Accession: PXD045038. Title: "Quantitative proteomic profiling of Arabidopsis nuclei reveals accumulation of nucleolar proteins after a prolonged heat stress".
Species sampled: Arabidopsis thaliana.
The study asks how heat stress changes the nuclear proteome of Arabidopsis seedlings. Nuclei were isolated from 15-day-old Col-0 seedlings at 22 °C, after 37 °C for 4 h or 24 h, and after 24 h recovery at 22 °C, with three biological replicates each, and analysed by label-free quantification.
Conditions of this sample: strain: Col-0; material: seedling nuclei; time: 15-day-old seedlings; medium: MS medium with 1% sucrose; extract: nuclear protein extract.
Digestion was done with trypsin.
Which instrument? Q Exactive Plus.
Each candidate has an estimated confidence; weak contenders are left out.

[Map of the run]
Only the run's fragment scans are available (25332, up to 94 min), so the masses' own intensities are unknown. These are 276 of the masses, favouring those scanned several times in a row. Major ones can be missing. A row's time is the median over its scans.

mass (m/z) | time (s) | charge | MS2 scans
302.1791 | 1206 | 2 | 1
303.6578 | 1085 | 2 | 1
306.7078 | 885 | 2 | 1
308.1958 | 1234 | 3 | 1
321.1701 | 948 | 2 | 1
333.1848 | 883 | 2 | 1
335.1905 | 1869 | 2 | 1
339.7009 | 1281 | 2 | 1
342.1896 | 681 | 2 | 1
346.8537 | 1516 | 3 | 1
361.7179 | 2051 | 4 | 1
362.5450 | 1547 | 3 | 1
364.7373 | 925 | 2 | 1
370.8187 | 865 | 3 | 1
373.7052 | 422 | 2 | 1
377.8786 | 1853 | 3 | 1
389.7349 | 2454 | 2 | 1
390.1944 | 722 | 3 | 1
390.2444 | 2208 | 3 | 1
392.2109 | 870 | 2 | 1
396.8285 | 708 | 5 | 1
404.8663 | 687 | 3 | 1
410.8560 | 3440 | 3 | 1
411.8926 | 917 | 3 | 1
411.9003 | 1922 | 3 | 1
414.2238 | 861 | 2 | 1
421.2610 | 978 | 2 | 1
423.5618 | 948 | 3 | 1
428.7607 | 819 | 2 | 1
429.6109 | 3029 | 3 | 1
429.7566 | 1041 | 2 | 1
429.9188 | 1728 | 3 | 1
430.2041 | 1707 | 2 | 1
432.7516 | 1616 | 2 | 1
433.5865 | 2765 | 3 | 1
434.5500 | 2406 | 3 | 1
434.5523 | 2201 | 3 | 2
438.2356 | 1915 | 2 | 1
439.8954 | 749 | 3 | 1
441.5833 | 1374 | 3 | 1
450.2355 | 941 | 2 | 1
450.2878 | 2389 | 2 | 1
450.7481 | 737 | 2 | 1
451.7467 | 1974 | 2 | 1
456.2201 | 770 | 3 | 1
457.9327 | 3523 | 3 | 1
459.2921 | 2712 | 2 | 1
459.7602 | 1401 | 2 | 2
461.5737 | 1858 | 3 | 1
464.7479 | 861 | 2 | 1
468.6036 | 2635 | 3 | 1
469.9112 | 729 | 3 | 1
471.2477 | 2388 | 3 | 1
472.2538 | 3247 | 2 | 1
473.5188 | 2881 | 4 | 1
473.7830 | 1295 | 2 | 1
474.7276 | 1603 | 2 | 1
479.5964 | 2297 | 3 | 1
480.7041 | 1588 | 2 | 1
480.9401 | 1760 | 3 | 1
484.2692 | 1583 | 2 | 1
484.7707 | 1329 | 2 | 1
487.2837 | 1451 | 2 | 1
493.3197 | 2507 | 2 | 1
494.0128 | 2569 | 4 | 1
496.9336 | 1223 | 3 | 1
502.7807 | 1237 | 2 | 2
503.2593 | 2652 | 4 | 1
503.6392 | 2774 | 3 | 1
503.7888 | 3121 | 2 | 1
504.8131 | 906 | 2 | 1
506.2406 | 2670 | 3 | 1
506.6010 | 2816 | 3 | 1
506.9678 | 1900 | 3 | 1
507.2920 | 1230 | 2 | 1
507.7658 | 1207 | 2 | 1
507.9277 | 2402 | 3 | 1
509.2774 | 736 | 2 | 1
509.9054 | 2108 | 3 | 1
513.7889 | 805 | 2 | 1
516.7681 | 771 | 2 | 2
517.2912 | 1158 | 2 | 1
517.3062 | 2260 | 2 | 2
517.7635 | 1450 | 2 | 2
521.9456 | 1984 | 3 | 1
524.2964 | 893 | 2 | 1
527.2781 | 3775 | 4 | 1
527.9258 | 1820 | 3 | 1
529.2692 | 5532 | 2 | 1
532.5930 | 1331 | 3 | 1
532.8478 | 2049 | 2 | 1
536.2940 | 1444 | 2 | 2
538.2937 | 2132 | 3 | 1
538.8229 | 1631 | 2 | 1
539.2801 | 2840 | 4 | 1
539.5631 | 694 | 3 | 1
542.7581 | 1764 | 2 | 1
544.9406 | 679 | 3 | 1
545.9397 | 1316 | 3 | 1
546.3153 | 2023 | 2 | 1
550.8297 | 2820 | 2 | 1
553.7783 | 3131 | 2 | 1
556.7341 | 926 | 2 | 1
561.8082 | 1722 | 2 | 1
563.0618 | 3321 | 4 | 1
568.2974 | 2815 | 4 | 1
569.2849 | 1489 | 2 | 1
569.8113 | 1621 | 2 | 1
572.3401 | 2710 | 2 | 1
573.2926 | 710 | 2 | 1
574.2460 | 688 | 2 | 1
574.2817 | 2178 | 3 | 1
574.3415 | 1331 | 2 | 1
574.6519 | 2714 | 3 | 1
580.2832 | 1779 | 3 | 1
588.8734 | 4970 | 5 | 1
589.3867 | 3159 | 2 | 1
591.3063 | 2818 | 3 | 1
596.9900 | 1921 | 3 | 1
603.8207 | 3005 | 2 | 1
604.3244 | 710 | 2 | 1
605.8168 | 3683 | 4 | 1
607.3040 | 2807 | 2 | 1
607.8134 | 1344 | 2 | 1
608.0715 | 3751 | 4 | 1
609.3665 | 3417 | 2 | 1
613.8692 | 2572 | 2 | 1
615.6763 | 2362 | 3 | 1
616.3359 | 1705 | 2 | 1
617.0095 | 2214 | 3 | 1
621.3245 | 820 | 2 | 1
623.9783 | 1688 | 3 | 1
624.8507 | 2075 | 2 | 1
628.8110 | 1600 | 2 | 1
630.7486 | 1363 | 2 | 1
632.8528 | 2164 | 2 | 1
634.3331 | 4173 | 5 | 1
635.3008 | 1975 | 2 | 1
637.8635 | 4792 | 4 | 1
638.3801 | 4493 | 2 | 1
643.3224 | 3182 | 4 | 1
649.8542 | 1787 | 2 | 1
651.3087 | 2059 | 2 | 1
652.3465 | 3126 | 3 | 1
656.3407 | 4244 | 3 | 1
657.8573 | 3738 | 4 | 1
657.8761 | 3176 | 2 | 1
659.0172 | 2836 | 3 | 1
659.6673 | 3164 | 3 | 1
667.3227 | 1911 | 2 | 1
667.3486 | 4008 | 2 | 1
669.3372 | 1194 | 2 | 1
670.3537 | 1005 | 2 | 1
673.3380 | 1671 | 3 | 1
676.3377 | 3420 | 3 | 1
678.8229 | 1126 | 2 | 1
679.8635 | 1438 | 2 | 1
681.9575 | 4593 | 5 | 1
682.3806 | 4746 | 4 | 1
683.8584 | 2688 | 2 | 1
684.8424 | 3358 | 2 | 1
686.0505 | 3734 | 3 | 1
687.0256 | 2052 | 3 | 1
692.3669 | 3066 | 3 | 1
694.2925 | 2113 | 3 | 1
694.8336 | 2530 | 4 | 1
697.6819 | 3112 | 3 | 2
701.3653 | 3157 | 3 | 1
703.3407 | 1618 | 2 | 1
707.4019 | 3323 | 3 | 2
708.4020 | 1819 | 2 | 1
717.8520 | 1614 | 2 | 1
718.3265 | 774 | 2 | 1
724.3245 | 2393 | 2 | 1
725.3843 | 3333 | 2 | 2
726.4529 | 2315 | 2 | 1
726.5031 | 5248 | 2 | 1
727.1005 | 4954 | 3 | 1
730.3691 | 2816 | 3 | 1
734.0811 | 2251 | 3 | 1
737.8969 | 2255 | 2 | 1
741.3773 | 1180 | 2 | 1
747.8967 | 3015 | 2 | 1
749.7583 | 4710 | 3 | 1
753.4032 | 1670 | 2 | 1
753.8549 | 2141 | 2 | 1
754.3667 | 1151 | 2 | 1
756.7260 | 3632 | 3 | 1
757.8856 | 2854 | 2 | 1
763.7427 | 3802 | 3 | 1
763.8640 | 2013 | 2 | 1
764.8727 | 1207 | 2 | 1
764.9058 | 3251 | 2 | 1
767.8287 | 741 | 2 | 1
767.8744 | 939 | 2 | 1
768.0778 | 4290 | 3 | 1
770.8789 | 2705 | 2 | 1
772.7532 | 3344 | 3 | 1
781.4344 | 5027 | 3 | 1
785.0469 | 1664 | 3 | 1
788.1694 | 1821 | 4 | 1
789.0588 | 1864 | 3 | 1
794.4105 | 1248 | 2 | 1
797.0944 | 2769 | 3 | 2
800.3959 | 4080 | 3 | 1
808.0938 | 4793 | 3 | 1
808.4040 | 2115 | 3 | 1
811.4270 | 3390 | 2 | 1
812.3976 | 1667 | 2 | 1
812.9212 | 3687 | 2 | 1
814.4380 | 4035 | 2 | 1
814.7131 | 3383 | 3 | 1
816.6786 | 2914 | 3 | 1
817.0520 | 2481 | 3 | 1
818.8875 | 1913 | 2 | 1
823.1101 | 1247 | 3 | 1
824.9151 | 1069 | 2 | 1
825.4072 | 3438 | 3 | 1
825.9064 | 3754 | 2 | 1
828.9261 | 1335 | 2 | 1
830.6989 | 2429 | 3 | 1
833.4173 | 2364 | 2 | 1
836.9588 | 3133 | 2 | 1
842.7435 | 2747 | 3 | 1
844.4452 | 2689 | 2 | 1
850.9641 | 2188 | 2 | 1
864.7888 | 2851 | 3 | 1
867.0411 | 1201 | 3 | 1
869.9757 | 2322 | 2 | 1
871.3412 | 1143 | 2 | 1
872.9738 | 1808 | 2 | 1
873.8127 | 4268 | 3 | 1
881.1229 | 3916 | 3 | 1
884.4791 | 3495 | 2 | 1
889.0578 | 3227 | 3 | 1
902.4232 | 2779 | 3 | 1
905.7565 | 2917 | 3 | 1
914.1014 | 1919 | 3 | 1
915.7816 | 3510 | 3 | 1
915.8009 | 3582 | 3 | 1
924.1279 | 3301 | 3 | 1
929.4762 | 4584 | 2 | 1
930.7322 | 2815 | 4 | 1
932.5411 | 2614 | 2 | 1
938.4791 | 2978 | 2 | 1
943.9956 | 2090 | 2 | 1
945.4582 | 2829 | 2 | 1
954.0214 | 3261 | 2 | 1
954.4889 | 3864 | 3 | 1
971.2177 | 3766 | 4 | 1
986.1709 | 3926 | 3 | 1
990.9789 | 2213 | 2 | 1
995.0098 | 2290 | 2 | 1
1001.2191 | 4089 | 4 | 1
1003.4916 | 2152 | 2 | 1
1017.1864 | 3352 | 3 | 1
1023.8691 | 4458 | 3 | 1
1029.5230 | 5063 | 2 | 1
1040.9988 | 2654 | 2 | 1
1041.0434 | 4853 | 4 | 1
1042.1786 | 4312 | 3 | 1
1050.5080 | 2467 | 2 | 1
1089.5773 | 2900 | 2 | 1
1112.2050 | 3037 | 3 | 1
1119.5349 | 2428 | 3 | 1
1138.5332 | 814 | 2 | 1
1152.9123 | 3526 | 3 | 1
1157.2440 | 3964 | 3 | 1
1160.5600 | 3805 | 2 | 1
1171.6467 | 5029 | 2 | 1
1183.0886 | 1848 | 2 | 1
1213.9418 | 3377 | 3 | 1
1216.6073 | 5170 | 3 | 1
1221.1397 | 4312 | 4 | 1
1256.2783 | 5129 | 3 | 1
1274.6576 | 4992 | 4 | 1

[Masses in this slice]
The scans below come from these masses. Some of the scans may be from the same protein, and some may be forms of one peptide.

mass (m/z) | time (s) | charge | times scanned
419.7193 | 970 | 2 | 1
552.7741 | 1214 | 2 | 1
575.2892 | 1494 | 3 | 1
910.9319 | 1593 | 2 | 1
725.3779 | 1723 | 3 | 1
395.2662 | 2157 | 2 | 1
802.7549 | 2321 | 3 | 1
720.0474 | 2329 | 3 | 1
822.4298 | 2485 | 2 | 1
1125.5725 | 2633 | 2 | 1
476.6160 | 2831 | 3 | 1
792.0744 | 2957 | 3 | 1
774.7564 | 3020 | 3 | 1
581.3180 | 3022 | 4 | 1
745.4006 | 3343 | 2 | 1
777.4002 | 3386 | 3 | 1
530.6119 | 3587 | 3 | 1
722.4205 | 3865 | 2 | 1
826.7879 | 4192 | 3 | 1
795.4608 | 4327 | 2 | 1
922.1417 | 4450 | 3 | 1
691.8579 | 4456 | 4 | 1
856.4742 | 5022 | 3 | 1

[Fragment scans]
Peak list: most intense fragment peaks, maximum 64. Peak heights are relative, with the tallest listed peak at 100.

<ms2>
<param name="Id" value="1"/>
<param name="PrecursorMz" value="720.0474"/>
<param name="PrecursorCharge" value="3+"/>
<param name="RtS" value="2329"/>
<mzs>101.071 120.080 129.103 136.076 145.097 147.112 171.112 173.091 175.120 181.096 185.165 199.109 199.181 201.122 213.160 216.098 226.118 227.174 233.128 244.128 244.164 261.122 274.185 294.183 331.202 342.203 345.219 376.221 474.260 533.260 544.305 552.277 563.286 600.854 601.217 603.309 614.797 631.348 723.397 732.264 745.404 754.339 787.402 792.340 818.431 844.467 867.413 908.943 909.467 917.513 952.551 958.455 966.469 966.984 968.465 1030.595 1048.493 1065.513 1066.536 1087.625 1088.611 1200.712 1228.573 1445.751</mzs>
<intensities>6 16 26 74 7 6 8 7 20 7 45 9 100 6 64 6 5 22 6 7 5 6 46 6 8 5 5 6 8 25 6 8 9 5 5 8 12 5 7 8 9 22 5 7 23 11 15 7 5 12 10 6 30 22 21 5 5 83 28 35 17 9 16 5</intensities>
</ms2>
Peptide: LIDDQQNMIGLVSKEEAVR (confidence 0.99)
Source protein: Translation initiation factor IF3-4, chloroplastic (IF3-4, Q94B52)
Fragment annotation: 101.07 = immonium Q, 175.12 = y1, 199.18 = a2, 227.17 = b2, 274.19 = y2, 342.20 = b3, 345.22 = y3, 474.26 = y4, 544.31 = y10++, 600.85 = y11++, 603.31 = y5, 723.40 = y13++, 818.43 = y7, 917.51 = y8, 966.47 = y17++, 1030.60 = y9, 1087.63 = y10, 1200.71 = y11, 1445.75 = y13

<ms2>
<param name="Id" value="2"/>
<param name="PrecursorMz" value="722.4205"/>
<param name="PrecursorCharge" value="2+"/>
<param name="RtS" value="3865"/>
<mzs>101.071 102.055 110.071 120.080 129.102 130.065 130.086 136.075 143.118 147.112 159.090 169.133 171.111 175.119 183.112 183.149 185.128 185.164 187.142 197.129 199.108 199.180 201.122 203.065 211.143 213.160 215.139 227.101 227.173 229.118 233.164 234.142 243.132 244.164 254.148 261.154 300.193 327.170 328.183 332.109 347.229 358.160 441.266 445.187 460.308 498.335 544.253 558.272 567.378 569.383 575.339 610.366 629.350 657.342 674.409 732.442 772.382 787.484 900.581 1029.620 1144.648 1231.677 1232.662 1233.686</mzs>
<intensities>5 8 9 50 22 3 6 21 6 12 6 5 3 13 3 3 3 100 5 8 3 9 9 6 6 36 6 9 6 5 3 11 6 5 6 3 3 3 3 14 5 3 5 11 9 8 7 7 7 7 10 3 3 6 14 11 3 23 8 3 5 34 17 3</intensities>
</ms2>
Peptide: LVSDEIIVDLLSK (confidence 0.99)
Source protein: Adenylate kinase 1, chloroplastic (ADK, Q9ZUU1)
Fragment annotation: 102.06 = immonium E, 129.10 = y1-H2O, 130.09 = y1-NH3, 147.11 = y1, 183.11 = int(LS-H2O), 185.16 = a2, 199.18 = int(II-CO), 201.12 = int(LS), 203.07 = int(SD), 213.16 = b2, 215.14 = int(EI-CO), 227.17 = int(II), 229.12 = int(DL), 234.14 = y2, 243.13 = int(EI), 300.19 = b3, 332.11 = int(SDE), 347.23 = y3, 358.16 = int(DEI), 460.31 = y4, 544.25 = b5, 575.34 = y5, 629.35 = a6, 657.34 = b6, 674.41 = y6, 787.48 = y7, 900.58 = y8, 1029.62 = y9, 1144.65 = y10, 1231.68 = y11

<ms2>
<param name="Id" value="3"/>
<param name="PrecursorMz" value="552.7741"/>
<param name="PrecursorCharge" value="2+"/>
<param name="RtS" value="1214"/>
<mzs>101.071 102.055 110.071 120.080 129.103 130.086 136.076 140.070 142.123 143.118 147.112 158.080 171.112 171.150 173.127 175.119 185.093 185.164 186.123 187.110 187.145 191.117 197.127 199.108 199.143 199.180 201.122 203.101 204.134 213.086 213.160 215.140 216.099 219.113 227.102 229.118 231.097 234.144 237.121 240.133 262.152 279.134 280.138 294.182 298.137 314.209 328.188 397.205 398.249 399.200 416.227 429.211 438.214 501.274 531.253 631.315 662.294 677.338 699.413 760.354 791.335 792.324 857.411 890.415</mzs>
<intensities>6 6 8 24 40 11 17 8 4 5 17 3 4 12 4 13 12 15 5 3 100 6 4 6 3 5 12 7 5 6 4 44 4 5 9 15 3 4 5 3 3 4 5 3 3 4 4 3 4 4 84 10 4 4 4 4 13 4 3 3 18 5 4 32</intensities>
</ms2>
Peptide: TIVEMDPGSR (confidence 0.99)
Source protein: Peroxidase 3 (PER3, O23044)
Fragment annotation: 102.06 = immonium E, 175.12 = y1, 185.09 = int(DP-CO), 185.16 = int(IV-CO), 187.15 = a2, 197.13 = b2-H2O, 201.12 = int(VE-CO), 213.09 = int(DP), 213.16 = int(IV), 215.14 = b2, 229.12 = int(VE), 262.15 = y2, 314.21 = b3, 399.20 = y4-NH3, 416.23 = y4, 531.25 = y5, 662.29 = y6, 791.34 = y7, 890.42 = y8

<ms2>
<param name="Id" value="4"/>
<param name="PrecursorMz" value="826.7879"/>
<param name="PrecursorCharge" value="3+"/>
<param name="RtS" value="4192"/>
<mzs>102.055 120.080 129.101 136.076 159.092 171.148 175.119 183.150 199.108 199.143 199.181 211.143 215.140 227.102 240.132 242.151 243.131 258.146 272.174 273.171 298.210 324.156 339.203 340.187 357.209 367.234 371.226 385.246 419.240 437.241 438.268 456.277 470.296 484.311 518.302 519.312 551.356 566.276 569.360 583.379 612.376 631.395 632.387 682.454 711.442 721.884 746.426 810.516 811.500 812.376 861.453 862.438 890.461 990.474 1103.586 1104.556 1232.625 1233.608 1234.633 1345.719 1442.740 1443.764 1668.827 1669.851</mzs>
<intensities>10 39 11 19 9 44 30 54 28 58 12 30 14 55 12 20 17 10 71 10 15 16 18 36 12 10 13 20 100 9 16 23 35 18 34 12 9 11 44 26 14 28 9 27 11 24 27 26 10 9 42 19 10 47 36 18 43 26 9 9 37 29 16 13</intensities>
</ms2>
Peptide: VVVSALLQPEPIELEDDLVFPR (confidence 0.99)
Source protein: Mitochondrial glycoprotein family protein (At2g41600, A0A1P8AZU6)
Fragment annotation: 102.06 = immonium E, 120.08 = immonium F, 171.15 = a2, 175.12 = y1, 183.15 = int(PI-CO), 199.11 = int(PE-CO), 199.14 = b2, 211.14 = int(PI), 227.10 = int(PE), 242.15 = int(LQ), 258.15 = int(VSA), 272.17 = y2, 298.21 = b3, 324.16 = int(PEP), 339.20 = int(LQP), 340.19 = int(EPI), 367.23 = b4-H2O, 385.25 = b4, 419.24 = y3, 437.24 = int(PEPI), 438.27 = b5-H2O, 456.28 = b5, 518.30 = y4, 551.36 = b6-H2O, 569.36 = b6, 631.40 = y5, 682.45 = b7, 721.88 = y12++, 746.43 = y6, 810.52 = b8, 861.45 = y7, 890.46 = y15-NH3++, 990.47 = y8, 1103.59 = y9, 1232.63 = y10, 1345.72 = y11, 1442.74 = y12, 1668.83 = y14

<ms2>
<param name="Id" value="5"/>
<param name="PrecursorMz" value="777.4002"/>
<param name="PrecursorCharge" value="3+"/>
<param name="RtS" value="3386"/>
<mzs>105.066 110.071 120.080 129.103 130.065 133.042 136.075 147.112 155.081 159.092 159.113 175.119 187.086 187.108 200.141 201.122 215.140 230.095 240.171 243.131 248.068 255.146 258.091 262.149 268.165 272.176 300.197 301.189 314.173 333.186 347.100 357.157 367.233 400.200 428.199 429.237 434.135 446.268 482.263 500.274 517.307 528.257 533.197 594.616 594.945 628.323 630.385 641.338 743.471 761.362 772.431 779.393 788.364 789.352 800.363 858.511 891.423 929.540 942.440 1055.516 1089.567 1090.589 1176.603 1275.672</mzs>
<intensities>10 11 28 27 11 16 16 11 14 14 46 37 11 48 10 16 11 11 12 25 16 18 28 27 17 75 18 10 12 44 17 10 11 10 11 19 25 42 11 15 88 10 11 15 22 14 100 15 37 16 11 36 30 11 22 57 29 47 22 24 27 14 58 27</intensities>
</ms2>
Peptide: SVLEAQC[+57.0215]PGIVSC[+57.0215]ADIIALASR (confidence 0.99)
Source protein: Peroxidase 3 (PER3, O23044)
Fragment annotation: 133.04 = immonium C(cam), 155.08 = int(PG), 159.11 = a2, 175.12 = y1, 187.11 = b2, 215.14 = int(LE-CO), 230.10 = int(C[+57.0215]P-CO), 243.13 = int(LE), 248.07 = int(SC[+57.0215]), 258.09 = int(C[+57.0215]P), 262.15 = y2, 268.17 = int(PGI), 300.20 = b3, 314.17 = int(LEA), 333.19 = y3, 347.10 = int(C[+57.0215]AD), 367.23 = int(PGIV), 428.20 = int(C[+57.0215]PGI), 429.24 = b4, 434.14 = int(SC[+57.0215]AD), 446.27 = y4, 482.26 = b5-H2O, 500.27 = b5, 517.31 = y5, 628.32 = b6, 630.39 = y6, 743.47 = y7, 788.36 = b7, 858.51 = y8, 929.54 = y9, 942.44 = b9, 1055.52 = b10, 1089.57 = y10, 1176.60 = y11, 1275.67 = y12

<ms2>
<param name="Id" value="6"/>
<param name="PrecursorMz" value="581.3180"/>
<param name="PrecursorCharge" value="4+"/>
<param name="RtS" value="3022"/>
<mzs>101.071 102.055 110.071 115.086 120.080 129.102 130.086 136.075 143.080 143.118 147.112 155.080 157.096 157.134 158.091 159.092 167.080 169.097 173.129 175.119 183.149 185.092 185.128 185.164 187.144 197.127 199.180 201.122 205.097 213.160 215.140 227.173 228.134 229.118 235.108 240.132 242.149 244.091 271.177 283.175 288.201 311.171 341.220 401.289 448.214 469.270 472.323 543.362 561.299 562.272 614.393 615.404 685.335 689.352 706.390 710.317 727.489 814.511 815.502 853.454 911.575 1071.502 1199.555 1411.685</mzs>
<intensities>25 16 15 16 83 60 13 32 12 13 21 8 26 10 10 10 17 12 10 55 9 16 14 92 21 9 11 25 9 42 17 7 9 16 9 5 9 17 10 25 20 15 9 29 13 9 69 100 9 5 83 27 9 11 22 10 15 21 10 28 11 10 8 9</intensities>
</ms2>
Peptide: IVQDFVSNHVSNAPSLAAALIR (confidence 0.99)
Source protein: Peroxidase 3 (PER3, O23044)
Fragment annotation: 101.07 = immonium Q, 110.07 = immonium H, 115.09 = int(AA-CO), 120.08 = immonium F, 143.08 = int(AA), 157.10 = int(PS-CO), 157.13 = int(LA-CO), 158.09 = y1-NH3, 167.08 = int(PS-H2O), 169.10 = int(AP), 173.13 = int(SL-CO), 175.12 = y1, 185.09 = int(PS), 185.13 = int(LA), 185.16 = a2, 199.18 = int(LI-CO), 201.12 = int(SL), 213.16 = b2, 227.17 = int(LI), 228.13 = int(VQ), 244.09 = int(QD), 271.18 = y2-NH3, 288.20 = y2, 341.22 = b3, 401.29 = y3, 472.32 = y4, 543.36 = y5, 561.30 = b10-H2O++, 614.39 = y6, 727.49 = y7, 814.51 = y8, 911.58 = y9, 1411.69 = b13

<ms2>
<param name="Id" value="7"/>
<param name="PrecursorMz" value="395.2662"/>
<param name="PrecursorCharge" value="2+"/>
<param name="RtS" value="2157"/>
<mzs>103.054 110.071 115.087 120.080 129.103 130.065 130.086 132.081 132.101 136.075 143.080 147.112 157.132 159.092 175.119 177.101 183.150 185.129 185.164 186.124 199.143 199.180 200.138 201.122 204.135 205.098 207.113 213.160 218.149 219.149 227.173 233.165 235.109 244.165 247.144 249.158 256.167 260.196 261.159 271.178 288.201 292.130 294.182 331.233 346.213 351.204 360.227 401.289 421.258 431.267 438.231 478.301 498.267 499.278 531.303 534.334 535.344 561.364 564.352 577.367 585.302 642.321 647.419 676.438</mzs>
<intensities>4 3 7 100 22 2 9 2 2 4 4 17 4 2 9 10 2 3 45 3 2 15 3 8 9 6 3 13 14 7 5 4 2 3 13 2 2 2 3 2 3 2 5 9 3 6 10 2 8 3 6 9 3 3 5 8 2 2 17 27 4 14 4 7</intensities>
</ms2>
Peptide: LVVFLAK (confidence 0.30) or IVVFLAK (confidence 0.30) or IVVFIAK (confidence 0.30) or IVVFALK (confidence 0.10)
Source protein: Peroxisomal membrane protein 11B (PEX11B, Q9STY0)
Fragment annotation (best match): 120.08 = immonium F, 129.10 = y1-H2O, 130.09 = y1-NH3, 147.11 = y1, 157.13 = int(LA-CO), 185.13 = int(LA), 185.16 = a2, 199.14 = int(VV), 200.14 = y2-H2O, 201.12 = y2-NH3, 213.16 = b2, 218.15 = y2, 219.15 = int(VF-CO), 233.17 = int(FL-CO), 247.14 = int(VF), 261.16 = int(FL), 331.23 = y3, 346.21 = int(VVF), 360.23 = int(VFL), 431.27 = int(VFLA), 478.30 = y4, 577.37 = y5, 676.44 = y6

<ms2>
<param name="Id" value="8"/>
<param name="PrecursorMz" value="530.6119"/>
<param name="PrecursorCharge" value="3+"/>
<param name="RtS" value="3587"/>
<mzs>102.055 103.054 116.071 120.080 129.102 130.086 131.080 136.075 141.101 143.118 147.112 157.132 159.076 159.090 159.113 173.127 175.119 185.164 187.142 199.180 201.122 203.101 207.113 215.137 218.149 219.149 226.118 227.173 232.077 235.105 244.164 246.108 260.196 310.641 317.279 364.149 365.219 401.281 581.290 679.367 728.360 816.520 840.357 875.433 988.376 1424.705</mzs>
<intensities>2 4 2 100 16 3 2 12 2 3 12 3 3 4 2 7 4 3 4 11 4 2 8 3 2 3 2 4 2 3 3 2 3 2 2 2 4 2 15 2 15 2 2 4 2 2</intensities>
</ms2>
Peptide: ILTGSVGSFFSEFAK (confidence 0.99)
Source protein: Peroxidase 3 (PER3, O23044)
Fragment annotation: 102.06 = immonium E, 120.08 = immonium F, 129.10 = y1-H2O, 130.09 = y1-NH3, 131.08 = int(TG-CO), 147.11 = y1, 159.08 = int(TG), 187.14 = int(LT-CO), 199.18 = a2, 201.12 = y2-NH3, 207.11 = int(SF-CO), 215.14 = int(LT), 218.15 = y2, 227.17 = b2, 235.11 = int(SF), 246.11 = int(TGS), 364.15 = int(FSE), 365.22 = y3, 581.29 = y5, 728.36 = y6, 875.43 = y7

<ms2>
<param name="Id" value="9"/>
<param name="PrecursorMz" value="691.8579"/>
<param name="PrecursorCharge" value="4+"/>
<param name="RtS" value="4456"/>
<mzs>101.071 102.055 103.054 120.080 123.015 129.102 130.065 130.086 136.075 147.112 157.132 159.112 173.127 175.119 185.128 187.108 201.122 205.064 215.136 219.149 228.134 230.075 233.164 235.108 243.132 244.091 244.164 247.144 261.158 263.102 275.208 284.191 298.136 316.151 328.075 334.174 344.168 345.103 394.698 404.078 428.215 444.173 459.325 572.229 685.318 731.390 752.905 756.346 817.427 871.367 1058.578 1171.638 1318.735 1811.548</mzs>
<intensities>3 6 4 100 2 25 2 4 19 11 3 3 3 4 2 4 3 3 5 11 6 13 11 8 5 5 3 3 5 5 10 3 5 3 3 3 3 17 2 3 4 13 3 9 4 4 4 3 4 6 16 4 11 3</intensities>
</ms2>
Peptide: NDDVQLADFIESVFLNEQVEAIKK (confidence 0.99)
Source protein: Ferritin-3, chloroplastic (FER3, Q9LYN2)
Fragment annotation: 101.07 = immonium Q, 102.06 = immonium E, 120.08 = immonium F, 129.10 = y1-H2O, 130.09 = y1-NH3, 147.11 = y1, 157.13 = int(LA-CO), 159.11 = int(SV-CO), 185.13 = int(LA), 187.11 = int(SV), 215.14 = int(IE-CO), 219.15 = int(VF-CO), 228.13 = int(VQ), 230.08 = b2, 233.16 = int(FI-CO), 235.11 = int(DF-CO), 243.13 = int(IE), 244.09 = int(NE), 247.14 = int(VF), 261.16 = int(FI), 263.10 = int(DF), 275.21 = y2, 298.14 = int(ESV-H2O), 316.15 = int(ESV), 328.08 = b3-NH3, 334.17 = int(SVF), 345.10 = b3, 444.17 = b4, 459.33 = y4, 572.23 = b5, 685.32 = b6, 752.91 = y13++, 756.35 = b7, 817.43 = y14++, 871.37 = b8, 1058.58 = y9, 1318.74 = y11

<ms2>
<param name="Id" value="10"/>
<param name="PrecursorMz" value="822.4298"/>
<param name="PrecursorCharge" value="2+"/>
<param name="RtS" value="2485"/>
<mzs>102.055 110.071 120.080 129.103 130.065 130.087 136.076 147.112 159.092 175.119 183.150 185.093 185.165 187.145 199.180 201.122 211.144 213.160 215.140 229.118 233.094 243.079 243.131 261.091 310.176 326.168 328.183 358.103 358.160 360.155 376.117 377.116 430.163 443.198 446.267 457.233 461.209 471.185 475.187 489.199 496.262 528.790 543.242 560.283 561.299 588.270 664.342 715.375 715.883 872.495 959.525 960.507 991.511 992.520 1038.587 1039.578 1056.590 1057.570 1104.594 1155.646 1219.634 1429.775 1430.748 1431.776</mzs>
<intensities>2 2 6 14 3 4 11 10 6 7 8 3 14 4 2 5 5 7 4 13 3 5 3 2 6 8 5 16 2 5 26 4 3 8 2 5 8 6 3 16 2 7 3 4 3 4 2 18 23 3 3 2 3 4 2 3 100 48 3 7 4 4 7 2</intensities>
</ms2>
Peptide: EMDLVPSGQQLSLAR (confidence 0.99)
Source protein: Ferritin-3, chloroplastic (FER3, Q9LYN2)
Fragment annotation: 102.06 = a1, 175.12 = y1, 233.09 = a2, 243.08 = b2-H2O, 261.09 = b2, 358.10 = b3-H2O, 376.12 = b3, 446.27 = y4, 461.21 = a4, 471.19 = b4-H2O, 489.20 = b4, 528.79 = y10++, 588.27 = b5, 872.50 = y8, 959.53 = y9, 1038.59 = y10-H2O, 1056.59 = y10, 1155.65 = y11

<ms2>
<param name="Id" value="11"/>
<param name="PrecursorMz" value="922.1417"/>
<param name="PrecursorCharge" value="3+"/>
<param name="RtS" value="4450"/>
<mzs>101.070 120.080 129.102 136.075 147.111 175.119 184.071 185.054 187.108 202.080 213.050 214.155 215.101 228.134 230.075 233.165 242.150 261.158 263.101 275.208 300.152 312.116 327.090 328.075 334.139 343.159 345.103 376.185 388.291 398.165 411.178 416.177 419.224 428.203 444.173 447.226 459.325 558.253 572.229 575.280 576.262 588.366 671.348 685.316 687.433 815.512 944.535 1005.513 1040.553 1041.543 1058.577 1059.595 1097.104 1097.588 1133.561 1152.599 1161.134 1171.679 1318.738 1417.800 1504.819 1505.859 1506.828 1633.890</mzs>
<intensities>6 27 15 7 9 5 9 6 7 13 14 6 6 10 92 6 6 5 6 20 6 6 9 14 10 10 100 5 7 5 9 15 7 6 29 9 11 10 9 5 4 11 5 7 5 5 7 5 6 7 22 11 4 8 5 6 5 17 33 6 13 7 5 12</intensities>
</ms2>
The same neutral mass as scan 9, in a different charge state and at about the same time. The peaks in common include scan 9's b4, b5, b6, y1, y2, y4, y9 and y11.
Peptide: NDDVQLADFIESVFLNEQVEAIKK (confidence 0.99)
Source protein: Ferritin-3, chloroplastic (FER3, Q9LYN2)
Fragment annotation: 101.07 = immonium Q, 120.08 = immonium F, 129.10 = y1-H2O, 147.11 = y1, 187.11 = int(SV), 202.08 = a2, 213.05 = b2-NH3, 214.16 = int(QL-CO), 215.10 = int(DV), 228.13 = int(VQ), 230.08 = b2, 233.17 = int(FI-CO), 242.15 = int(QL), 261.16 = int(FI), 263.10 = int(DF), 275.21 = y2, 300.15 = int(LAD), 327.09 = b3-H2O, 328.08 = b3-NH3, 334.14 = int(ADF), 343.16 = int(DVQ), 345.10 = b3, 376.19 = int(DFI), 388.29 = y3, 416.18 = a4, 444.17 = b4, 447.23 = int(LADF), 459.33 = y4, 572.23 = b5, 588.37 = y5, 685.32 = b6, 687.43 = y6, 815.51 = y7, 944.54 = y8, 1040.55 = y18++, 1041.54 = y9-NH3, 1058.58 = y9, 1097.10 = y19++, 1152.60 = y20-NH3++, 1161.13 = y20++, 1171.68 = y10, 1318.74 = y11, 1417.80 = y12, 1504.82 = y13, 1633.89 = y14

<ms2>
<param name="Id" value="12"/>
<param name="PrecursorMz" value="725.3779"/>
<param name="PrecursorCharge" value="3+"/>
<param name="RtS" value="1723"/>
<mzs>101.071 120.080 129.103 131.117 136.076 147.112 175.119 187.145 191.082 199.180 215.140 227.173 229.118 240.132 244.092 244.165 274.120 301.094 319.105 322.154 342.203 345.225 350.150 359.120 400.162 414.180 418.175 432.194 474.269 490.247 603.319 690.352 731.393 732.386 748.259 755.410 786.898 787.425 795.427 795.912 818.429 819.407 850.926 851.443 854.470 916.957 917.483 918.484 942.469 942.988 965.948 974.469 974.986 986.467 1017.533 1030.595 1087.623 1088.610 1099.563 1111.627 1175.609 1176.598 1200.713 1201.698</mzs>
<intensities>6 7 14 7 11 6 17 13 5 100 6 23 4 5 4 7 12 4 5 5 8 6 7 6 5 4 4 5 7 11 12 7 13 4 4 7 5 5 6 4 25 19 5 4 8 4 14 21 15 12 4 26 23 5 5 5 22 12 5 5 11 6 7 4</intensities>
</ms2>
Relative to scan 1, the neutral mass is about 15.99 Da heavier. Shared peaks include scan 1's y1, y3, y4, y5, y7, y9, y10 and y11. Moved by the same mass, divided by the ion's charge: scan 1's y17++ to 974.47.
Peptide: LIDDQQNM[+15.9949]IGLVSKEEAVR (confidence 0.99)
Source protein: Translation initiation factor IF3-4, chloroplastic (IF3-4, Q94B52)
Fragment annotation: 101.07 = immonium Q, 175.12 = y1, 199.18 = a2, 227.17 = b2, 229.12 = int(ID), 244.09 = int(DQ), 342.20 = b3, 345.23 = y3, 359.12 = int(DDQ), 432.19 = int(NM[+15.9949]IG), 474.27 = y4, 603.32 = y5, 731.39 = y6, 786.90 = y14-NH3++, 795.43 = y14++, 818.43 = y7, 850.93 = b15++, 916.96 = y16++, 942.47 = b17-NH3++, 965.95 = y17-NH3++, 974.47 = y17++, 1030.60 = y9, 1087.62 = y10, 1200.71 = y11

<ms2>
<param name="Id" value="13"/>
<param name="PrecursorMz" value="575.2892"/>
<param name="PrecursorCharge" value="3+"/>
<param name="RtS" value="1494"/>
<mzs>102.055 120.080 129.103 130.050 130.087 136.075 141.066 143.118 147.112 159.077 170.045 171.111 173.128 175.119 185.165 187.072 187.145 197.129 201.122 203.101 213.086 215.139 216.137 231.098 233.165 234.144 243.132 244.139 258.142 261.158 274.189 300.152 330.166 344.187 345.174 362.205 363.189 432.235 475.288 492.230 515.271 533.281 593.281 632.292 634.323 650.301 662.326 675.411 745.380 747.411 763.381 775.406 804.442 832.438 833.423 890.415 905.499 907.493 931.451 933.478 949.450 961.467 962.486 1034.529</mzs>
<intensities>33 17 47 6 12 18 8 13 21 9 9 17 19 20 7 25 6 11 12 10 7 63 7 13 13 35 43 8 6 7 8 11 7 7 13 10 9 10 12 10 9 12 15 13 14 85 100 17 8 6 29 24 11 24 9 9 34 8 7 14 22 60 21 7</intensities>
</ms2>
Peptide: RFQTEIGELGTEESK (confidence 0.99)
Source protein: Translation initiation factor IF3-4, chloroplastic (IF3-4, Q94B52)
Fragment annotation: 102.06 = immonium E, 120.08 = immonium F, 129.10 = y1-H2O, 130.09 = y1-NH3, 141.07 = int(GT-H2O), 143.12 = int(IG-CO), 147.11 = y1, 159.08 = int(GT), 171.11 = int(IG), 187.07 = int(GE), 203.10 = int(TE-CO), 213.09 = int(TE-H2O), 216.14 = y2-H2O, 231.10 = int(TE), 234.14 = y2, 258.14 = b4-H2O++, 345.17 = y3-H2O, 363.19 = y3, 432.24 = b3, 492.23 = y4, 515.27 = b4-H2O, 533.28 = b4, 593.28 = y5, 632.29 = y6-H2O, 650.30 = y6, 662.33 = b5, 745.38 = y7-H2O, 747.41 = a6, 763.38 = y7, 775.41 = b6, 832.44 = b7, 931.45 = y9-H2O, 933.48 = a8, 949.45 = y9, 961.47 = b8
Probably co-isolated: LETESLLQSK [z=2] - 243.13 = b2, 362.21 = y3, 475.29 = y4, 804.44 = y7, 905.50 = y8, 1034.53 = y9

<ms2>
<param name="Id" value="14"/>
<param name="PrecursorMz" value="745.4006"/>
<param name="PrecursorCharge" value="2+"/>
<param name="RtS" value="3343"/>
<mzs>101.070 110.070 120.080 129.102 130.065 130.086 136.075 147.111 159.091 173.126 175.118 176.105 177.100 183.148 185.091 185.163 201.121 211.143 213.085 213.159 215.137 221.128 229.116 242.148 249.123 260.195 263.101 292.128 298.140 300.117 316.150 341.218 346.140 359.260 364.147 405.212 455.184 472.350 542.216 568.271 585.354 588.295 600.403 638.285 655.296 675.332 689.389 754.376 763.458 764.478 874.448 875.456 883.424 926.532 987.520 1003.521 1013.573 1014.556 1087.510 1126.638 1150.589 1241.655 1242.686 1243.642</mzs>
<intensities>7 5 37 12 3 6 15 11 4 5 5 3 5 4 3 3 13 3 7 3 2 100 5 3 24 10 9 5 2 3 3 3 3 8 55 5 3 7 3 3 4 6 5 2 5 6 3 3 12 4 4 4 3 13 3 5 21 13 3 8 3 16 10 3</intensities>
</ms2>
Peptide: TFDLSYYQLVLK (confidence 0.99)
Source protein: Peroxidase 3 (PER3, O23044)
Fragment annotation: 101.07 = immonium Q, 120.08 = immonium F, 129.10 = y1-H2O, 130.09 = y1-NH3, 136.08 = immonium Y, 147.11 = y1, 173.13 = int(LS-CO), 185.16 = int(LV-CO), 201.12 = int(LS), 213.16 = int(LV), 221.13 = a2, 229.12 = int(DL), 242.15 = int(QL), 249.12 = b2, 260.20 = y2, 263.10 = int(FD), 292.13 = int(YQ), 298.14 = int(DLS-H2O), 316.15 = int(DLS), 341.22 = int(QLV), 346.14 = b3-H2O, 359.26 = y3, 364.15 = b3, 405.21 = int(YQL), 472.35 = y4, 542.22 = int(SYYQ), 568.27 = int(YYQL), 600.40 = y5, 763.46 = y6, 926.53 = y7, 1013.57 = y8, 1126.64 = y9, 1241.66 = y10

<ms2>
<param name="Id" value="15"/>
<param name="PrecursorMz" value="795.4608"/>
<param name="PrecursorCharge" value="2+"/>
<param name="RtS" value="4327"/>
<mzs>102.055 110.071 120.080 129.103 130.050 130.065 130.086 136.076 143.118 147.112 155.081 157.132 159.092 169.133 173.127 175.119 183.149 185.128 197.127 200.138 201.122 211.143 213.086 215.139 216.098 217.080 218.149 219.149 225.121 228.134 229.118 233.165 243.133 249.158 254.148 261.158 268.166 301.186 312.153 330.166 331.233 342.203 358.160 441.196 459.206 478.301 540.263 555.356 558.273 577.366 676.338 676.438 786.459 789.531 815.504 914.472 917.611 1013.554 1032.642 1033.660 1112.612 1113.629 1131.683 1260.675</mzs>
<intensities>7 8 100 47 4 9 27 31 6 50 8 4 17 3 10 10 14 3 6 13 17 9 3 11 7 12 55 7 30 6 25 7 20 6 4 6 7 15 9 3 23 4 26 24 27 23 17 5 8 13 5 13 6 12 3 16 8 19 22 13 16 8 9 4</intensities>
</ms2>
Peptide: [+42.0106]-SLDTVDKLVVFLAK (confidence 0.99)
Source protein: Peroxisomal membrane protein 11B (PEX11B, Q9STY0)
Fragment annotation: 102.06 = a1, 120.08 = immonium F, 129.10 = y1-H2O, 130.05 = b1, 130.09 = y1-NH3, 147.11 = y1, 157.13 = int(LA-CO), 185.13 = int(LA), 200.14 = y2-H2O, 201.12 = y2-NH3, 215.14 = a2, 217.08 = int(DT), 218.15 = y2, 225.12 = b2-H2O, 229.12 = int(LD), 233.17 = int(FL-CO), 243.13 = b2, 261.16 = int(FL), 330.17 = a3, 331.23 = y3, 358.16 = b3, 441.20 = b4-H2O, 459.21 = b4, 478.30 = y4, 540.26 = b5-H2O, 558.27 = b5, 577.37 = y5, 676.44 = y6, 786.46 = parent-H2O++, 789.53 = y7, 914.47 = b8, 917.61 = y8, 1013.55 = b9, 1032.64 = y9, 1112.61 = b10

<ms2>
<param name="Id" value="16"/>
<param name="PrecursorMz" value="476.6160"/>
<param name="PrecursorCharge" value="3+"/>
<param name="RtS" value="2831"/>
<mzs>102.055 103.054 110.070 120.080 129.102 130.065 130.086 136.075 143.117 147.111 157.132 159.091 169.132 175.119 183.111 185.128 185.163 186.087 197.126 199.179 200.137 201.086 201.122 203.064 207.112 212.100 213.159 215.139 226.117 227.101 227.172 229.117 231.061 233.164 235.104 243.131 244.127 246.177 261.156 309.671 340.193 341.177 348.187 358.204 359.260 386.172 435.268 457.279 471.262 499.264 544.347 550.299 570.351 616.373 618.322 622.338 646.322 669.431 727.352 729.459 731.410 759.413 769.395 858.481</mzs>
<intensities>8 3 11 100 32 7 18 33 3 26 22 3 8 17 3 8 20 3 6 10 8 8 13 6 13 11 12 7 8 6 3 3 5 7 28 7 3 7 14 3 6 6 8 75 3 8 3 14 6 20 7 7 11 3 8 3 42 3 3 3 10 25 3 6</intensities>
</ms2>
Peptide: DRNLFIVLVPNK (confidence 0.99)
Source protein: Translation initiation factor IF3-4, chloroplastic (IF3-4, Q94B52)
Fragment annotation: 120.08 = immonium F, 129.10 = y1-H2O, 130.09 = y1-NH3, 147.11 = y1, 169.13 = int(VP-CO), 185.16 = int(IV-CO), 197.13 = int(VP), 213.16 = int(IV), 244.13 = y2-NH3, 261.16 = y2, 341.18 = y3-NH3, 358.20 = y3, 386.17 = b3, 457.28 = y4, 499.26 = b4, 570.35 = y5, 646.32 = b5, 669.43 = y6, 759.41 = b6, 858.48 = b7

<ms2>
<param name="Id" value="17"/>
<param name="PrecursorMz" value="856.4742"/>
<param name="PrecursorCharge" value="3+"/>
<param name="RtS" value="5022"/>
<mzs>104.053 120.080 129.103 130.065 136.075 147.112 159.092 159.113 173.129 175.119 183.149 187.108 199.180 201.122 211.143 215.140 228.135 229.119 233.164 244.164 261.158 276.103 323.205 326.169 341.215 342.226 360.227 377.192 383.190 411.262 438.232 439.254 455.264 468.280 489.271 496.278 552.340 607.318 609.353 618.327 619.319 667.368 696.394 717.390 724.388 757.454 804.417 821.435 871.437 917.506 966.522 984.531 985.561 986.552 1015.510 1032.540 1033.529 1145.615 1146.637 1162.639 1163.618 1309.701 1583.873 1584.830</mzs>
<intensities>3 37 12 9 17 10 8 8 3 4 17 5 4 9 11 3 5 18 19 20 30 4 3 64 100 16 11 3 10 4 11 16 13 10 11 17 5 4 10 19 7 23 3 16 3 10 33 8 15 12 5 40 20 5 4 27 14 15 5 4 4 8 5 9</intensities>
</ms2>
Peptide: IFVEPDLGIPLDLLDLSVYNPPK (confidence 0.99)
Source protein: Protein PAF1 homolog (VIP2, F4HQA1)
Fragment annotation: 120.08 = immonium F, 129.10 = y1-H2O, 136.08 = immonium Y, 147.11 = y1, 159.11 = int(SV-CO), 173.13 = int(LS-CO), 183.15 = int(IP-CO), 187.11 = int(SV), 201.12 = int(LS), 211.14 = int(IP), 228.14 = y4++, 229.12 = int(VE), 233.16 = a2, 244.16 = y2, 261.16 = b2, 323.21 = y3-H2O, 326.17 = int(VEP), 341.22 = y3, 360.23 = b3, 383.19 = int(PDLG), 438.23 = y4-NH3, 439.25 = int(IPLD), 455.26 = y4, 489.27 = b4, 496.28 = int(PDLGI), 552.34 = int(PLDLL), 618.33 = y5, 667.37 = int(PLDLLD), 717.39 = y6, 804.42 = y7, 917.51 = y8, 966.52 = b9-H2O, 984.53 = b9, 1015.51 = y9-NH3, 1032.54 = y9, 1145.62 = y10, 1309.70 = b12, 1583.87 = y14

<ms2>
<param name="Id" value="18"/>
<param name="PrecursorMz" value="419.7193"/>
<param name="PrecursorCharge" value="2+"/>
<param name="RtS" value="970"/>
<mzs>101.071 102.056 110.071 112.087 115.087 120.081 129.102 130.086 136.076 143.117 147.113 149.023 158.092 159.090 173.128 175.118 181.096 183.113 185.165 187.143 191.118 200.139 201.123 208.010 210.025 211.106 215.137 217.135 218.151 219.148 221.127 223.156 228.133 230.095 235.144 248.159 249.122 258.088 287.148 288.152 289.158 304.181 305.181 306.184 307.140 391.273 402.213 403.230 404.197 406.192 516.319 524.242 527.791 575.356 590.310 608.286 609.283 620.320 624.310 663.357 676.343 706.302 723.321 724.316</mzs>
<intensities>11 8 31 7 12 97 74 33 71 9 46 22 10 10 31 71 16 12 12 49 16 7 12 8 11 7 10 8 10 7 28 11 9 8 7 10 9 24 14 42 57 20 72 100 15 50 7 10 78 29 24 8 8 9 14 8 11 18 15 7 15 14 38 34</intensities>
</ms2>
Peptide: TFLNDTK (confidence 0.35) or AFSDLGTK (confidence 0.20)
The fragments do not clearly separate these candidates.
Source protein: Probable uridine nucleosidase 2 (URH2, Q8LAC4), if the peptide is right
Fragment annotation (best match): 120.08 = immonium F, 129.10 = y1-H2O, 130.09 = y1-NH3, 147.11 = y1, 221.13 = a2, 248.16 = y2, 249.12 = b2, 287.15 = y5-NH3++, 590.31 = y5

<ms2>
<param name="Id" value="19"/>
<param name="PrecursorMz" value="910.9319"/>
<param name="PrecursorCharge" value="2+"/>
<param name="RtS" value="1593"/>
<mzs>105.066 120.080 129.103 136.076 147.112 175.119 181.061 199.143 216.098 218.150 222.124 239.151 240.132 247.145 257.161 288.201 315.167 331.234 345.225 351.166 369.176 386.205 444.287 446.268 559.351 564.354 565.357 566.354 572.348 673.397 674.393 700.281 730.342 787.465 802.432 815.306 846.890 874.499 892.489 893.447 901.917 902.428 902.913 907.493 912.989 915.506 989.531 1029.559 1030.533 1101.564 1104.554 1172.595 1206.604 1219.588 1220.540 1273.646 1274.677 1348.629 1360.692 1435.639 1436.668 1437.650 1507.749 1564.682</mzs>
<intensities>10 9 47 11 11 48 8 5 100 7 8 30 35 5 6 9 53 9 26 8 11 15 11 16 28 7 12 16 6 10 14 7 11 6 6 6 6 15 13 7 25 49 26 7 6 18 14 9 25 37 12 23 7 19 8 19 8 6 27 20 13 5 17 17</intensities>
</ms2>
Peptide: QKESEDDDSLDISAIR (confidence 0.99)
Source protein: Translation initiation factor IF3-4, chloroplastic (IF3-4, Q94B52)
Fragment annotation: 175.12 = y1, 239.15 = b2-H2O, 240.13 = b2-NH3, 257.16 = b2, 288.20 = y2, 369.18 = b3-NH3, 386.21 = b3, 446.27 = y4, 559.35 = y5, 674.39 = y6, 700.28 = b6-NH3, 787.47 = y7, 815.31 = b7-NH3, 846.89 = y15++, 874.50 = y8, 901.92 = parent-H2O++, 902.43 = parent-NH3++, 989.53 = y9, 1104.55 = y10, 1219.59 = y11, 1348.63 = y12, 1435.64 = y13, 1564.68 = y14

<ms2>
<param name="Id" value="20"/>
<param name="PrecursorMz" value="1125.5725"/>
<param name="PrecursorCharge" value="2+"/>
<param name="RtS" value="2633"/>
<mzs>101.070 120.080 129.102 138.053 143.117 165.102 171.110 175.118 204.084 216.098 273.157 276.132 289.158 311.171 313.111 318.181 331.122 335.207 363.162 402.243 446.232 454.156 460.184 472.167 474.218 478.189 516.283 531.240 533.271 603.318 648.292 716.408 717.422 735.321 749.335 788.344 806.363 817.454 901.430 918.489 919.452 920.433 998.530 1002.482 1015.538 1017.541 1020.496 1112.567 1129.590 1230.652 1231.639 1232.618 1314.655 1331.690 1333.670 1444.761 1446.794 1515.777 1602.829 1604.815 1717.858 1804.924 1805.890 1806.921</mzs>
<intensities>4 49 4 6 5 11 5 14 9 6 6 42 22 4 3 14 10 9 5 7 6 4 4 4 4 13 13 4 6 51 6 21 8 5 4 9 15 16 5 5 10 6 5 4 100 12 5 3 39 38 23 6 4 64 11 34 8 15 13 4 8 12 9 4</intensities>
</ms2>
Peptide: GLFQSDSALTTNPTTLSNINR (confidence 0.99)
Source protein: Peroxidase 3 (PER3, O23044)
Fragment annotation: 101.07 = immonium Q, 120.08 = immonium F, 143.12 = a2, 171.11 = b2, 175.12 = y1, 216.10 = int(QS), 276.13 = int(FQ), 289.16 = y2, 313.11 = int(QSD-H2O), 318.18 = b3, 331.12 = int(QSD), 363.16 = int(FQS), 402.24 = y3, 446.23 = b4, 478.19 = int(FQSD), 516.28 = y4, 533.27 = b5, 603.32 = y5, 648.29 = b6, 716.41 = y6, 735.32 = b7, 788.34 = b8-H2O, 806.36 = b8, 817.45 = y7, 901.43 = b9-H2O, 918.49 = y8, 919.45 = b9, 998.53 = y9-NH3, 1002.48 = b10-H2O, 1015.54 = y9, 1020.50 = b10, 1112.57 = y10-NH3, 1129.59 = y10, 1230.65 = y11, 1314.66 = b13-H2O, 1331.69 = y12, 1444.76 = y13, 1515.78 = y14, 1602.83 = y15, 1717.86 = y16, 1804.92 = y17

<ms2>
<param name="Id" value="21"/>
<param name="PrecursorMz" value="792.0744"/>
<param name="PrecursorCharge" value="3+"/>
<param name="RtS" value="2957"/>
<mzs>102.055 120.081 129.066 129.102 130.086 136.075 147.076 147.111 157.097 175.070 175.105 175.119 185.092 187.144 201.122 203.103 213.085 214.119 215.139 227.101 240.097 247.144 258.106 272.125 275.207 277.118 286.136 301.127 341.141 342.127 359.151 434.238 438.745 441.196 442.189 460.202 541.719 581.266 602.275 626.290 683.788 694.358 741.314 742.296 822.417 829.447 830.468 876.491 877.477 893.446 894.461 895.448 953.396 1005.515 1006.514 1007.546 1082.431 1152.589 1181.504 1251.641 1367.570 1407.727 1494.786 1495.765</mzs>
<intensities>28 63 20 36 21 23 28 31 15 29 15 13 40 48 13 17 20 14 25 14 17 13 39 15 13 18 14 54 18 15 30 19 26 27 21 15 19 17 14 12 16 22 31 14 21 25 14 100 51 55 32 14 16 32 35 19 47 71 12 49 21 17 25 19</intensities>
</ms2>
Peptide: SSTTTTSTLSGVVFEPFEEVKK (confidence 0.90)
Source protein: Ferritin-3, chloroplastic (FER3, Q9LYN2)
Fragment annotation: 102.06 = immonium E, 120.08 = immonium F, 129.10 = y1-H2O, 130.09 = y1-NH3, 147.08 = a2, 147.11 = y1, 175.07 = b2, 258.11 = b3-H2O, 275.21 = y2, 359.15 = b4-H2O, 438.75 = y7++, 460.20 = b5-H2O, 602.28 = int(PFEEV), 876.49 = y7, 1005.52 = y8, 1006.51 = y8 13C, 1152.59 = y9, 1251.64 = y10, 1407.73 = y12, 1494.79 = y13

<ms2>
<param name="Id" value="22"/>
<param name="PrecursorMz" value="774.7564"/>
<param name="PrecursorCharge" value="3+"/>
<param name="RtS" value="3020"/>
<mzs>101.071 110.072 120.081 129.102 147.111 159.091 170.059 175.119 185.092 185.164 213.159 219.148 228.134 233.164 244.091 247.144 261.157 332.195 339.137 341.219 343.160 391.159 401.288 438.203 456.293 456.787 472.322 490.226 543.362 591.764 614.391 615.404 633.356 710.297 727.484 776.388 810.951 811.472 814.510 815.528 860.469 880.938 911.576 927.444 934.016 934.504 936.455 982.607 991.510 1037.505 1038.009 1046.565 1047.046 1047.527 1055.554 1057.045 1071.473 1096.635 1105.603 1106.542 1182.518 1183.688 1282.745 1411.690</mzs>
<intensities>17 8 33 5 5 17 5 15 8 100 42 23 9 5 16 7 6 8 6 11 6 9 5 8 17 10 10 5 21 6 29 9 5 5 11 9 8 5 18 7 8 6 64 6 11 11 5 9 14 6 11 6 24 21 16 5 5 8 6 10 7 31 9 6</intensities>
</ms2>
Same neutral mass as scan 6, at another charge and at about the same time. Shared peaks include scan 6's y1, y3, y4, y5, y6, y7, y8 and y9.
Peptide: IVQDFVSNHVSNAPSLAAALIR (confidence 0.99)
Source protein: Peroxidase 3 (PER3, O23044)
Fragment annotation: 101.07 = immonium Q, 110.07 = immonium H, 120.08 = immonium F, 175.12 = y1, 185.09 = int(PS), 185.16 = a2, 213.16 = b2, 219.15 = int(FV-CO), 228.13 = int(VQ), 244.09 = int(QD), 247.14 = int(FV), 341.22 = b3, 343.16 = int(VQD), 391.16 = int(QDF), 401.29 = y3, 456.29 = y9++, 472.32 = y4, 490.23 = int(VQDF), 543.36 = y5, 614.39 = y6, 633.36 = y13-NH3++, 727.48 = y7, 810.95 = y16++, 814.51 = y8, 860.47 = y17++, 911.58 = y9, 934.02 = y18++, 982.61 = y10, 991.51 = y19++, 1046.57 = y20-H2O++, 1047.05 = y20-NH3++, 1055.55 = y20++, 1096.64 = y11, 1183.69 = y12, 1282.75 = y13, 1411.69 = b13

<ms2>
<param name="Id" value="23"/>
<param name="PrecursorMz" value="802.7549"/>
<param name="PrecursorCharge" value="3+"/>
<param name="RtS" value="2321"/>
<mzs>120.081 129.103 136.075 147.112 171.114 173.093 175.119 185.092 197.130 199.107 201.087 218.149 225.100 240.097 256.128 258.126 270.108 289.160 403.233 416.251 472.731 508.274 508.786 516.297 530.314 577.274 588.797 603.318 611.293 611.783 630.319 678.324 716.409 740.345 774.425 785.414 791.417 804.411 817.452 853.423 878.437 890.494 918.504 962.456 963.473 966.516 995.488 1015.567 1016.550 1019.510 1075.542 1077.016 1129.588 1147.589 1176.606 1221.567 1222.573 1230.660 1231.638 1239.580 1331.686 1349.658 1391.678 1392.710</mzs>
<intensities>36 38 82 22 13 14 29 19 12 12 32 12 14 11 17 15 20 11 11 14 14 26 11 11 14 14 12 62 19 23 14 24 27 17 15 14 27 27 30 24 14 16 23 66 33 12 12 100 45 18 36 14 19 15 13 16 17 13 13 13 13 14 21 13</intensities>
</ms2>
Against scan 20, the neutral mass is about 156.11 Da heavier. Recurring here: that scan's y2, y5, y6, y7, y8, y10, y11 and y12. Moved by the same mass: scan 20's b6 to 804.41 (b7 here), b8 to 962.46 (b9 here), b9 to 1075.54 (b10 here), b10 to 1176.61 (b11 here).
Peptide: RGLFQSDSALTTNPTTLSNINR (confidence 0.99)
Source protein: Peroxidase 3 (PER3, O23044)
Fragment annotation: 120.08 = immonium F, 171.11 = int(GL), 175.12 = y1, 199.11 = int(PT), 289.16 = y2, 472.73 = b9-H2O++, 508.27 = y9++, 516.30 = y4, 588.80 = b11++, 603.32 = y5, 630.32 = b12-H2O++, 716.41 = y6, 804.41 = b7, 817.45 = y7, 918.50 = y8, 962.46 = b9, 1015.57 = y9, 1075.54 = b10, 1129.59 = y10, 1176.61 = b11, 1230.66 = y11, 1331.69 = y12, 1391.68 = b13

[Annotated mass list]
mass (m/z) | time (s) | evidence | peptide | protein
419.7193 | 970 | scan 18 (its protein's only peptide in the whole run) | TFLNDTK (only a guess) | URH2, if the peptide is right (rests on one peptide)
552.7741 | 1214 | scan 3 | TIVEMDPGSR | PER3
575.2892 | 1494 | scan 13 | RFQTEIGELGTEESK | IF3-4
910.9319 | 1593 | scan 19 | QKESEDDDSLDISAIR | IF3-4
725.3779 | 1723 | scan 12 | LIDDQQNM[+15.9949]IGLVSKEEAVR | IF3-4
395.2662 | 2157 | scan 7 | LVVFLAK (I or L uncertain) | PEX11B
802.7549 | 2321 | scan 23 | RGLFQSDSALTTNPTTLSNINR | PER3
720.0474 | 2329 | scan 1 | LIDDQQNMIGLVSKEEAVR | IF3-4
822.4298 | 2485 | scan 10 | EMDLVPSGQQLSLAR | FER3
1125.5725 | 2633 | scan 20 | GLFQSDSALTTNPTTLSNINR | PER3
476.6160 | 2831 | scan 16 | DRNLFIVLVPNK | IF3-4
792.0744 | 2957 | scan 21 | SSTTTTSTLSGVVFEPFEEVKK | FER3
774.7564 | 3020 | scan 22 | IVQDFVSNHVSNAPSLAAALIR | PER3
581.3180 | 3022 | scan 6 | IVQDFVSNHVSNAPSLAAALIR | PER3
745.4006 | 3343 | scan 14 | TFDLSYYQLVLK | PER3
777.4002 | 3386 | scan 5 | SVLEAQC[+57.0215]PGIVSC[+57.0215]ADIIALASR | PER3
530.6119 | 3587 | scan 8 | ILTGSVGSFFSEFAK | PER3
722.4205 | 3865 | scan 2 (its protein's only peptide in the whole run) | LVSDEIIVDLLSK | ADK (rests on one peptide)
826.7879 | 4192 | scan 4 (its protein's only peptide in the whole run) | VVVSALLQPEPIELEDDLVFPR | Mitochondrial glycoprotein family protein (A0A1P8AZU6) (rests on one peptide)
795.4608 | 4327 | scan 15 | [+42.0106]-SLDTVDKLVVFLAK | PEX11B
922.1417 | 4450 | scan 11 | NDDVQLADFIESVFLNEQVEAIKK | FER3
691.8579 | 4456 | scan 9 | NDDVQLADFIESVFLNEQVEAIKK | FER3
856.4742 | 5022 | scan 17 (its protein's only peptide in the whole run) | IFVEPDLGIPLDLLDLSVYNPPK | VIP2 (rests on one peptide)

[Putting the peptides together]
- Scans 1, 12, 13, 16 and 19: 4 peptides of Translation initiation factor IF3-4, chloroplastic (IF3-4, Q94B52). These scans cover residues 77-92, 98-116, 219-233 and 237-248 of its 281 residues.
- Scans 3, 5, 6, 8, 14, 20, 22 and 23: 7 peptides of Peroxidase 3 (PER3, O23044). These scans cover residues 41-62, 107-128, 239-248, 250-261 and 263-299 of its 326 residues.
- Scans 7 and 15: 2 peptides of Peroxisomal membrane protein 11B (PEX11B, Q9STY0). These scans cover residues 2-15 of its 227 residues.
- Scans 9, 10, 11 and 21: 3 peptides of Ferritin-3, chloroplastic (FER3, Q9LYN2). These scans cover residues 52-88 and 207-230 of its 259 residues.